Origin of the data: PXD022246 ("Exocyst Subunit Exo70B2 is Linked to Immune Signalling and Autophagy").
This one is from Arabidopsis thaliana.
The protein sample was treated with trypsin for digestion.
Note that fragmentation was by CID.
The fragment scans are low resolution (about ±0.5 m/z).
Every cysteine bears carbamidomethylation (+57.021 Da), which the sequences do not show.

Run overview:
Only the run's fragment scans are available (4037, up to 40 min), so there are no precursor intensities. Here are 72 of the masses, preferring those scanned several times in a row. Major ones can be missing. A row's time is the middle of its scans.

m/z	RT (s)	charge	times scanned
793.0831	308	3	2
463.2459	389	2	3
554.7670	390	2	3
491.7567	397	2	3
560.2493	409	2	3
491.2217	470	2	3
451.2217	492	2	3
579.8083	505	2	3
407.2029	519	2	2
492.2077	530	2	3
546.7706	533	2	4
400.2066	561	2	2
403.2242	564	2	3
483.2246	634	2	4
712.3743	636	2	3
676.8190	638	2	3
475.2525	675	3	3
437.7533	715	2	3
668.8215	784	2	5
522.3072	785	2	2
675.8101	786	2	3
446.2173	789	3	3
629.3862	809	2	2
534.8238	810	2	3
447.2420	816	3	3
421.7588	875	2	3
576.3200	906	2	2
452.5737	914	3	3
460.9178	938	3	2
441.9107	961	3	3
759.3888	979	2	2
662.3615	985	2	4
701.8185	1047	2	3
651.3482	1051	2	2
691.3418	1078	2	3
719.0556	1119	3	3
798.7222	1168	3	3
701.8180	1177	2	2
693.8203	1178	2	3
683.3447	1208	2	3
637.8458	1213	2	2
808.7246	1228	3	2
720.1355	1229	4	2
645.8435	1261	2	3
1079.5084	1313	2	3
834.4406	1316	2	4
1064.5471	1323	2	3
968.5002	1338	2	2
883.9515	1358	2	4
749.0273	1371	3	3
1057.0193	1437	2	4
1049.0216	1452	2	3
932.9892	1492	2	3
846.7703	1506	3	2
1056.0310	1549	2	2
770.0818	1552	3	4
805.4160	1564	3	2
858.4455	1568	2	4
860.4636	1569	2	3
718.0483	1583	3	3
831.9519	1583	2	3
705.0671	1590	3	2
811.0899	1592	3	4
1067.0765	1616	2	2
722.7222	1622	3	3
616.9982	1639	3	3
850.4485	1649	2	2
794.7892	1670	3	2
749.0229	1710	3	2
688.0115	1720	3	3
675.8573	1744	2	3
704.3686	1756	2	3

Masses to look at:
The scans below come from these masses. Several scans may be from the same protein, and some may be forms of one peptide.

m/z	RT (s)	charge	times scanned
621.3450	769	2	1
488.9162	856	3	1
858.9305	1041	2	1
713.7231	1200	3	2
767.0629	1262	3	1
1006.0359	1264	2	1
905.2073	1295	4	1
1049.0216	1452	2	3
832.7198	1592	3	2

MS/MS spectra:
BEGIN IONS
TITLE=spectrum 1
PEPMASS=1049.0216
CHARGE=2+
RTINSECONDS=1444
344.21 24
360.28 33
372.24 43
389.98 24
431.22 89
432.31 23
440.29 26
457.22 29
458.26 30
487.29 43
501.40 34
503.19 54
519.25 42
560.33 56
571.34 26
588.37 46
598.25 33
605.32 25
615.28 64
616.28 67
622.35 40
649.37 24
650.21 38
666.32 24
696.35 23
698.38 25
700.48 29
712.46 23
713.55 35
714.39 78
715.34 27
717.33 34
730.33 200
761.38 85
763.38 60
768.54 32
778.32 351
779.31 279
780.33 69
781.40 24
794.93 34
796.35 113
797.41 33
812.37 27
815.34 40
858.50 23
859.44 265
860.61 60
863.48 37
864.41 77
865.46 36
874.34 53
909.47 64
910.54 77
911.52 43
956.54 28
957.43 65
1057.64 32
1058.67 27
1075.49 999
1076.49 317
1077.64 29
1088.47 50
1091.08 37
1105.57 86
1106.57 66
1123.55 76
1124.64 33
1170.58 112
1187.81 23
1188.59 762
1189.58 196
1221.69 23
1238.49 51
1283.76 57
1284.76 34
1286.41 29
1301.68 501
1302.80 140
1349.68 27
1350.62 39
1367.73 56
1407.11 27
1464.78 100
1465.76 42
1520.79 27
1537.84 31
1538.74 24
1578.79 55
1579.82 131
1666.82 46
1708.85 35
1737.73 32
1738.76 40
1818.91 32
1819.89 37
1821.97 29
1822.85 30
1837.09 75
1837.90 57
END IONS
Fragment ions:
y3: 360.28
y4: 431.22
y5: 560.33
y7: 730.33
y8: 859.44
y10: 1075.49
y11: 1188.59
y12: 1301.68
y13: 1464.78
y14: 1578.79
b4: 519.25
b6: 796.35
b7: 909.47
b9: 1123.55
b10: 1238.49
b11: 1367.73
b13: 1537.84
b14: 1666.82
b15: 1737.73
y7-18: 712.46
y9-18: 956.54
y9-17: 957.43
y11-18: 1170.58
y12-18: 1283.76
b3-18: 372.24
b5-18: 615.28
b5-17: 616.28
b6-18: 778.32
b9-18: 1105.57
b11-18: 1349.68
b11-17: 1350.62
b13-17: 1520.79
b16-18: 1818.91
a5: 605.32
y4 isotope: 432.31
b6 isotope: 797.41
y8 isotope: 860.61
y10 isotope: 1076.49
b9 isotope: 1124.64
y11 isotope: 1189.58
y12-18 isotope: 1284.76
y12 isotope: 1302.80
y13 isotope: 1465.76
b13 isotope: 1538.74
b15 isotope: 1738.76
Candidate: EFLENYLLTDEGLEAVNK, 99%
Protein: Maltose/maltodextrin-binding periplasmic protein (malE, P0AEX9, Escherichia coli)

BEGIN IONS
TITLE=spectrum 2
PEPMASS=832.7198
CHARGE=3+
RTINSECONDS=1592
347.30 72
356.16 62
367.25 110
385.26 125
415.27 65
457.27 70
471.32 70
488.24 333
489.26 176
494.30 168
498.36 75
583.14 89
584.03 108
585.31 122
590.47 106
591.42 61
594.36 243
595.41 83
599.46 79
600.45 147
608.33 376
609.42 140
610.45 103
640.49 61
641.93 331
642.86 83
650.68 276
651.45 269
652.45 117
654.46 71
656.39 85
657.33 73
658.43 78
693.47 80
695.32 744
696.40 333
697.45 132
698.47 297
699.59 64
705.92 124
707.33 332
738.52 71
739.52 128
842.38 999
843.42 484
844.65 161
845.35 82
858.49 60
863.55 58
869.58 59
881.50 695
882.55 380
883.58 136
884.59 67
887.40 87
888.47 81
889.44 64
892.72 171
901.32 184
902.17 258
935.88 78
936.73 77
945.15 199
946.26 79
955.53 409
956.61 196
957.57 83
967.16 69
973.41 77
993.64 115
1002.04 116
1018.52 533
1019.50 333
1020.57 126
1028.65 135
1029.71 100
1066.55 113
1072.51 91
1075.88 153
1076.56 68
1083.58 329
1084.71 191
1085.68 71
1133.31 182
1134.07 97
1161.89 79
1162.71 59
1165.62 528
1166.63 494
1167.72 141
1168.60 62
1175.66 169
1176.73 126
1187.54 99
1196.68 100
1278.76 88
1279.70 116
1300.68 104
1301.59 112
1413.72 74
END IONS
Fragment ions:
y3: 347.30
y4: 494.30
y5: 608.33
y6: 695.32
y7: 842.38
y8: 955.53
y9: 1083.58
y10: 1196.68
b7: 739.52
b10: 1072.51
b11: 1187.54
b11(2+): 594.36
b12: 1300.68
b12(2+): 650.68
b13: 1413.72
b13(2+): 707.33
b17(2+): 945.15
b18(2+): 1002.04
b19(2+): 1075.88
b11-18(2+): 585.31
b12-18(2+): 641.93
b13-18(2+): 698.47
y9-17 or b19-18(2+): 1066.55
y5 isotope: 609.42
y6 isotope: 696.40
y7 isotope: 843.42
y8 isotope: 956.61
y9 isotope: 1084.71
Candidate: TLGHNESM[+15.9949]ADDILQIFSNFDGR, 98%
Protein: Exocyst complex component EXO70B1 (EXO70B1, Q9FGH9)

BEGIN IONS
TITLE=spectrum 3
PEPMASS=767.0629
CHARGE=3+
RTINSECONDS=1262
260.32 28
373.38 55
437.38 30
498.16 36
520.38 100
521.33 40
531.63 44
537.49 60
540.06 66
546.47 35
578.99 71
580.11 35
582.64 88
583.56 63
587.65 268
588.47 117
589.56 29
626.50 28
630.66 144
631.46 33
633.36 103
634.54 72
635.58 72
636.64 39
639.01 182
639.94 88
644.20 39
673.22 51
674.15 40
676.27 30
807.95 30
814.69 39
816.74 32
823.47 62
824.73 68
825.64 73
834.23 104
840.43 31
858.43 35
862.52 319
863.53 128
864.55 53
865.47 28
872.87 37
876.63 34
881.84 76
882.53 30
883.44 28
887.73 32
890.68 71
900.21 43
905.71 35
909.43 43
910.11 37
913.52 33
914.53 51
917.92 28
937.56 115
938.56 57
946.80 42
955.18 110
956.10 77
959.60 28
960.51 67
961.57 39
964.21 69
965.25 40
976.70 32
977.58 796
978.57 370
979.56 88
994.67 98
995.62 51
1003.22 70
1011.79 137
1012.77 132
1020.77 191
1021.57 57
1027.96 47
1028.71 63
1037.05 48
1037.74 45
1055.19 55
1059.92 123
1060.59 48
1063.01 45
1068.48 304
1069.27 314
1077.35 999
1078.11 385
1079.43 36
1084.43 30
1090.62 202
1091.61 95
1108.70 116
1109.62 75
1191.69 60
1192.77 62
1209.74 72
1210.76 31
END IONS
Fragment ions:
y2: 260.32
y3: 373.38
y4: 520.38
y5: 633.36
y7: 862.52
y8: 977.58
y9: 1090.62
y18(2+): 1037.05
b7: 823.47
b8: 937.56
b9: 994.67
b10: 1108.70
b11: 1209.74
b15(2+): 834.23
b18(2+): 1020.77
b19(2+): 1077.35
y8-17: 960.51
b17-18(2+): 955.18
b18-18(2+): 1011.79
y4 isotope: 521.33
y7 isotope: 863.53
b8 isotope: 938.56
y8-17 isotope: 961.57
y8 isotope: 978.57
b9 isotope: 995.62
y9 isotope: 1091.61
b10 isotope: 1109.62
b11 isotope: 1210.76
Candidate: IITHPNFNGNTLDNDIM[+15.9949]LIK, 99%
Protein: Trypsin (P00761, Sus scrofa), a common contaminant

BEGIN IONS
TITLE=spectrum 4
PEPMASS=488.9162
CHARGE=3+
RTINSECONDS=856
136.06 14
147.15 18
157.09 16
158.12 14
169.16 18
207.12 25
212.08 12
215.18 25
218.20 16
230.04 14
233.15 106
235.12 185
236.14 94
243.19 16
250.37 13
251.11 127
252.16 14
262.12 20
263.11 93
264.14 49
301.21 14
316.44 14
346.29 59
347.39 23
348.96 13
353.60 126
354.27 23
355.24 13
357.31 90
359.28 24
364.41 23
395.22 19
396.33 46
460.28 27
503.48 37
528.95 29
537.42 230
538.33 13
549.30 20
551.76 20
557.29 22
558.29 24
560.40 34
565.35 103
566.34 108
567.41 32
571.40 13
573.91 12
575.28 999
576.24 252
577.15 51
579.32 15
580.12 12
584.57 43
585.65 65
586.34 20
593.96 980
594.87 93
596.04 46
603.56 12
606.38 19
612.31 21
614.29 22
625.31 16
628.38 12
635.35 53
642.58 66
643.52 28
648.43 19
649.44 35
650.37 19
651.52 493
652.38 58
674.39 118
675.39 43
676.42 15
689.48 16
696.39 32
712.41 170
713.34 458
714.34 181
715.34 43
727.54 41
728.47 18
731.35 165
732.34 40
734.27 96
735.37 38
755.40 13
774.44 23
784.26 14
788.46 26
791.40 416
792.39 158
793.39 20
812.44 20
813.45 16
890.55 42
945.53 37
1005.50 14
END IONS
Fragment ions:
y4: 346.29
y5: 460.28
y6: 575.28
y7: 674.39
y8: 731.35
y10: 945.53
y11(2+): 537.42
y12(2+): 593.96
y13(2+): 651.52
b5: 635.35
b6: 734.27
b7: 791.40
b8: 890.55
b10(2+): 560.40
y6-18: 557.29
y6-17: 558.29
y8-18(2+): 357.31
a2: 251.11
y6 isotope: 576.24
y7 isotope: 675.39
y8 isotope: 732.34
b6 isotope: 735.37
b7 isotope: 792.39
Candidate: YDIKDVGVDNAGAK, 99%
Protein: Maltose/maltodextrin-binding periplasmic protein (malE, P0AEX9, Escherichia coli)

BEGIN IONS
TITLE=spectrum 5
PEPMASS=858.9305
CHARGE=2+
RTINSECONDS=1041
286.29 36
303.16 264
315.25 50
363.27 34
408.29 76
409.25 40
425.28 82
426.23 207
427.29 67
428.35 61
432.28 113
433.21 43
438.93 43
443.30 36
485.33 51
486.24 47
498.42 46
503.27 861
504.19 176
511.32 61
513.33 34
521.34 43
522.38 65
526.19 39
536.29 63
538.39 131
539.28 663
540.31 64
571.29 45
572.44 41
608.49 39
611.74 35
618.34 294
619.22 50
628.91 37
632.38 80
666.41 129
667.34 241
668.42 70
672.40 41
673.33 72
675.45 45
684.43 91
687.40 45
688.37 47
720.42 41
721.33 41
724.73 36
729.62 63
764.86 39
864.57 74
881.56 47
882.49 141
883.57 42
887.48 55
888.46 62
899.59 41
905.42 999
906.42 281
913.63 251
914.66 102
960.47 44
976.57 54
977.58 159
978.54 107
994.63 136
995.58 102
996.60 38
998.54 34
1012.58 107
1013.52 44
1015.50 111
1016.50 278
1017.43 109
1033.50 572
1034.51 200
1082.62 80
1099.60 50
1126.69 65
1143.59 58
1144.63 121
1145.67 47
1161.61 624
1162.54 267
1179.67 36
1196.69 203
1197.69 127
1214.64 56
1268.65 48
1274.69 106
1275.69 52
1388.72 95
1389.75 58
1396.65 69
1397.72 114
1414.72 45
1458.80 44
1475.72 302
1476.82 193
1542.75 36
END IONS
Fragment ions:
y2: 303.16
y3: 432.28
y4: 503.27
y5: 618.34
y8: 905.42
y9: 1033.50
y10: 1161.61
y11: 1274.69
y12: 1388.72
y13: 1475.72
b4: 443.30
b6: 684.43
b8: 899.59
b9: 1012.58
b10: 1099.60
b11: 1214.64
b13: 1414.72
b14: 1542.75
y4-18: 485.33
y6-18: 687.40
y6-17: 688.37
y8-18: 887.48
y8-17: 888.46
y9-18: 1015.50
y9-17: 1016.50
y10-18: 1143.59
b4-18: 425.28
b4-17: 426.23
b5-18: 538.39
b5-17: 539.28
b6-18: 666.41
b6-17: 667.34
b8-17: 882.49
b9-18: 994.63
b10-17: 1082.62
b11-18: 1196.69
b12-17: 1268.65
b13-18: 1396.65
b13-17: 1397.72
b4-17 isotope: 427.29
y3 isotope: 433.21
y4 isotope: 504.19
b5-17 isotope: 540.31
y5 isotope: 619.22
b6-17 isotope: 668.42
b8-17 isotope: 883.57
y8 isotope: 906.42
b9-18 isotope: 995.58
b9 isotope: 1013.52
y9-17 isotope: 1017.43
y9 isotope: 1034.51
y10 isotope: 1162.54
b11-18 isotope: 1197.69
y11 isotope: 1275.69
y12 isotope: 1389.75
y13 isotope: 1476.82
Candidate: QISNLQQSISDAEQR, 99%
Protein: Keratin, type II cytoskeletal 1 (KRT1, P04264, Homo sapiens) (or a close relative), a common contaminant

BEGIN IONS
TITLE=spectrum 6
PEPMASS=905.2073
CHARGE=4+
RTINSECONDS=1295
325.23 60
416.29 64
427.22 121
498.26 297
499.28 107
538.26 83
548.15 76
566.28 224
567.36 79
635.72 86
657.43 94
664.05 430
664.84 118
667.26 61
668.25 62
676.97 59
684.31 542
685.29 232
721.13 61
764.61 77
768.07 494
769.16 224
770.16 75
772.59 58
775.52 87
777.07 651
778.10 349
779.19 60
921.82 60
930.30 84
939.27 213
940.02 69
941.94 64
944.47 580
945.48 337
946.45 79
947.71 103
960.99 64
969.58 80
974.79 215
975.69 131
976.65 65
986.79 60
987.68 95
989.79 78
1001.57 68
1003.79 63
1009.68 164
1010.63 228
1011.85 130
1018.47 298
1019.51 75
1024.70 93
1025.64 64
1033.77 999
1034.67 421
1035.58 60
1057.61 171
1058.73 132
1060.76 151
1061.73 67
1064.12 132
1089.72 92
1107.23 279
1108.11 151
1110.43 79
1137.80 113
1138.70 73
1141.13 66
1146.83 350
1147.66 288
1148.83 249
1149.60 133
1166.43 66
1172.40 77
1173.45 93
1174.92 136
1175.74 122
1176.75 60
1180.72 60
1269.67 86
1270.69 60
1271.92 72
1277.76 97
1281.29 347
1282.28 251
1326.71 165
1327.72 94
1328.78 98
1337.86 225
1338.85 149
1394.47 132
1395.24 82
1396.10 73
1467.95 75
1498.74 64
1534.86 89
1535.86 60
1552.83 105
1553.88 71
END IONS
Fragment ions:
y3: 427.22
y4: 498.26
y5: 684.31
y6(2+): 416.29
y7: 944.47
y8: 1057.61
y10: 1269.67
y11: 1326.71
y11(2+): 664.05
y13: 1498.74
y19(2+): 1033.77
y20(2+): 1107.23
y25(3+): 947.71
y27(3+): 1018.47
y28(3+): 1064.12
b5: 566.28
b11: 1277.76
b13: 1552.83
b13(2+): 777.07
b16(2+): 939.27
b17(2+): 974.79
b19(2+): 1060.76
b21(2+): 1146.83
b24(2+): 1281.29
b25(2+): 1337.86
b26(2+): 1394.47
b27(2+): 1467.95
y5-17: 667.26
b13-18: 1534.86
b21-18(2+): 1137.80
b25-18(2+): 1328.78
a5: 538.26
y4 isotope: 499.28
b5 isotope: 567.36
y5 isotope: 685.29
y7 isotope: 945.48
y8 isotope: 1058.73
y10 isotope: 1270.69
y11 isotope: 1327.72
b13 isotope: 1553.88
Candidate: VTVEHPDKLEEKFPQVAATGDGPDIIFWAHDR, 99%
Protein: Maltose/maltodextrin-binding periplasmic protein (malE, P0AEX9, Escherichia coli)

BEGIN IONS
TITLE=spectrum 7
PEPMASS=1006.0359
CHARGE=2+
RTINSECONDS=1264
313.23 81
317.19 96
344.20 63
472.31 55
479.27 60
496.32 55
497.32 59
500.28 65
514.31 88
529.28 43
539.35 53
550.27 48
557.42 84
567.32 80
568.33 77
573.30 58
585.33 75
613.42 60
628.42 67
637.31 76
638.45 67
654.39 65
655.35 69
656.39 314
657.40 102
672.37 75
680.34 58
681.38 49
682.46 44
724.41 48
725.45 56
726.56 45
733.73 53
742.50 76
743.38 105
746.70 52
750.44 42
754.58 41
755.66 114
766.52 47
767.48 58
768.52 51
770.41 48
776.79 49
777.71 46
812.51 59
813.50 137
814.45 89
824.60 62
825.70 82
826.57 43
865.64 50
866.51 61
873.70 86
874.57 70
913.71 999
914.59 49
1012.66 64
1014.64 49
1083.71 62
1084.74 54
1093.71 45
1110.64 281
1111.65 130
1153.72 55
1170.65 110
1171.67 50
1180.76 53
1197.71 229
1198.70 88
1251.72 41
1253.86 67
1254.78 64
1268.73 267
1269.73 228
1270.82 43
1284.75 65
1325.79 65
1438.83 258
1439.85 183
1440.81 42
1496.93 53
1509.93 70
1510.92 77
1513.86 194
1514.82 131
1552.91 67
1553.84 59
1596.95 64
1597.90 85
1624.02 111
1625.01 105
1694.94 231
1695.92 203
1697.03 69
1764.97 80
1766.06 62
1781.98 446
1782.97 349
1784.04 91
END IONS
Fragment ions:
y3: 317.19
y6: 573.30
y8: 743.38
y9: 814.45
y11: 1014.64
y13: 1170.65
y14: 1269.73
y16: 1513.86
y19(2+): 913.71
b7: 742.50
b11: 1110.64
b12: 1197.71
b13: 1268.73
b14: 1325.79
b15: 1438.83
b16: 1552.91
b17: 1624.02
b18: 1694.94
b19: 1781.98
y13-17: 1153.72
b7-18: 724.41
b8-17: 824.60
b11-17: 1093.71
b12-17: 1180.76
b19-17: 1764.97
a6: 567.32
a8: 813.50
b11 isotope: 1111.65
y13 isotope: 1171.67
b12 isotope: 1198.70
y14 isotope: 1270.82
b15 isotope: 1439.85
y16 isotope: 1514.82
b16 isotope: 1553.84
b17 isotope: 1625.01
b18 isotope: 1695.92
b19-17 isotope: 1766.06
b19 isotope: 1782.97
Candidate: GQPSKPFVGVLSAGINAASPN, 99%
Protein: Maltose/maltodextrin-binding periplasmic protein (malE, P0AEX9, Escherichia coli)

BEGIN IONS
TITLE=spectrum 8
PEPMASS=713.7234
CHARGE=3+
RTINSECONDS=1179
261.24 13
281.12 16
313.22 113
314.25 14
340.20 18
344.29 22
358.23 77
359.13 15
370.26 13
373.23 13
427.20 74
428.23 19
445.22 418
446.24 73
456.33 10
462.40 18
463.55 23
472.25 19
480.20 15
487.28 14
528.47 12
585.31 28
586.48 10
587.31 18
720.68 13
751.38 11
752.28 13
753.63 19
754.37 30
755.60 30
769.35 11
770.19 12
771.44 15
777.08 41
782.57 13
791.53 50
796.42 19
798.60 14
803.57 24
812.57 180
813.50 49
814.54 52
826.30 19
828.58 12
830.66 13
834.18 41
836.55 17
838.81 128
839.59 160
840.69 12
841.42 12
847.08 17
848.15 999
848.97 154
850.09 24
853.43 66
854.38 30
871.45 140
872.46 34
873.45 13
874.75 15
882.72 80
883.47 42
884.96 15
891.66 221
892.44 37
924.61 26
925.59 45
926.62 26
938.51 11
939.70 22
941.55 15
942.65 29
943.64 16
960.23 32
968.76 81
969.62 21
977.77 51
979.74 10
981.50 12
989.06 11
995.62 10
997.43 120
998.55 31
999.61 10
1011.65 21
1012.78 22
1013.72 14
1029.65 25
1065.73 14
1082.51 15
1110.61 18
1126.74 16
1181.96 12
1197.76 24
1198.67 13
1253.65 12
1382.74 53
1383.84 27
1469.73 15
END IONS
Compared with scan 7, this peptide measures about 128.09 Da heavier. The peaks in common include scan 7's b12. Shifted by that mass, divided by the ion's charge: scan 7's y3 to 445.22 (y4 here), y8 to 871.45 (y9 here), y19(2+) to 977.77 (y20(2+) here).
Fragment ions:
y3: 358.23
y4: 445.22
y8: 814.54
y9: 871.45
y11: 1029.65
y20(2+): 977.77
b12: 1197.76
b16(2+): 777.08
b18(2+): 848.15
b19(2+): 891.66
y4-18: 427.20
y9-18: 853.43
y20-18(2+): 968.76
b17-18(2+): 803.57
b18-18(2+): 838.81
b17(2+) or y17-18(2+): 812.57
b10 or b21(2+): 997.43
y3 isotope: 359.13
y4-18 isotope: 428.23
y4 isotope: 446.24
y9 isotope: 872.46
b12 isotope: 1198.67
Candidate: GQPSKPFVGVLSAGINAASPNK, 98%
Protein: Maltose/maltodextrin-binding periplasmic protein (malE, P0AEX9, Escherichia coli)

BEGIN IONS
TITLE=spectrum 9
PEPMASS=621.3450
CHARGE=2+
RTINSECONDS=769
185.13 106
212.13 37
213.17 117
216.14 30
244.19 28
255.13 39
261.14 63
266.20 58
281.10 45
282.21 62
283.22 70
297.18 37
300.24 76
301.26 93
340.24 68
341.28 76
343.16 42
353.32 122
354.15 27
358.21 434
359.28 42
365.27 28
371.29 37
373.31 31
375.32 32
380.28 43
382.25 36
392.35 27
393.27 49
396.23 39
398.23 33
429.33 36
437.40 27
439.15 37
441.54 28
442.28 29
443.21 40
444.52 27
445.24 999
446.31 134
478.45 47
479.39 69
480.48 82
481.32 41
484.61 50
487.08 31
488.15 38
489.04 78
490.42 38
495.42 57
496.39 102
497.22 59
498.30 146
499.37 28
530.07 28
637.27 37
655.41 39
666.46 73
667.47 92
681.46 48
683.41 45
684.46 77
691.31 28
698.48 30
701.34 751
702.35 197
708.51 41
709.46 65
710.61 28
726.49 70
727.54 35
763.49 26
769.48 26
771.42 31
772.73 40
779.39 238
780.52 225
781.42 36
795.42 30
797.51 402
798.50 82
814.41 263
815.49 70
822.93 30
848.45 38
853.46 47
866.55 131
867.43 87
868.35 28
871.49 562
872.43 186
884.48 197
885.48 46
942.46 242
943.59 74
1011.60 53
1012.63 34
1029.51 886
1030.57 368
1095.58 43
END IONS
Compared with scan 8, this peptide measures about 897.47 Da lighter. The peaks in common include scan 8's y3, y4, y8, y9 and y11. Shifted by that mass: scan 8's b12 to 300.24 (b3 here).
Fragment ions:
y2: 261.14
y3: 358.21
y4: 445.24
y7: 701.34
y8: 814.41
y9: 871.49
y10: 942.46
y11: 1029.51
b2: 213.17
b3: 300.24
b4: 371.29
b7: 655.41
b8: 726.49
b9: 797.51
b10: 884.48
b12: 1095.58
y3-18: 340.24
y5-18: 498.30
y7-18: 683.41
y9-18: 853.46
y11-18: 1011.60
b3-18: 282.21
b4-18: 353.32
b7-18: 637.27
b8-17: 709.46
b9-18: 779.39
b10-18: 866.55
a2: 185.13
a9: 769.48
b4-18 isotope: 354.15
y3 isotope: 359.28
y4 isotope: 446.31
y5-18 isotope: 499.37
y7 isotope: 702.35
b8-17 isotope: 710.61
b8 isotope: 727.54
b9 isotope: 798.50
y8 isotope: 815.49
y9 isotope: 872.43
b10 isotope: 885.48
y10 isotope: 943.59
y11-18 isotope: 1012.63
y11 isotope: 1030.57
Candidate: VLSAGINAASPNK, 99%
Protein: Maltose/maltodextrin-binding periplasmic protein (malE, P0AEX9, Escherichia coli)

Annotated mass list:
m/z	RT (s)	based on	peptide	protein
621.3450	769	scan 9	VLSAGINAASPNK	malE
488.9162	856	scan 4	YDIKDVGVDNAGAK	malE
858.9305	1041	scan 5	QISNLQQSISDAEQR	KRT1 of Homo sapiens (or a close relative), a contaminant
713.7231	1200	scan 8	GQPSKPFVGVLSAGINAASPNK	malE
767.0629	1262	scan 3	IITHPNFNGNTLDNDIM[+15.9949]LIK	Trypsin (P00761) of Sus scrofa, a contaminant
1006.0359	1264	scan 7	GQPSKPFVGVLSAGINAASPN	malE
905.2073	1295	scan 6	VTVEHPDKLEEKFPQVAATGDGPDIIFWAHDR	malE
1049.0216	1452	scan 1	EFLENYLLTDEGLEAVNK	malE
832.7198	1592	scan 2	TLGHNESM[+15.9949]ADDILQIFSNFDGR	EXO70B1

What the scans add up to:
- Scans 1, 4, 6, 7, 8 and 9: 6 peptides of Maltose/maltodextrin-binding periplasmic protein (malE, P0AEX9, Escherichia coli). These scans cover residues 61-92, 202-215, 278-299 and 304-321 of its 396 residues.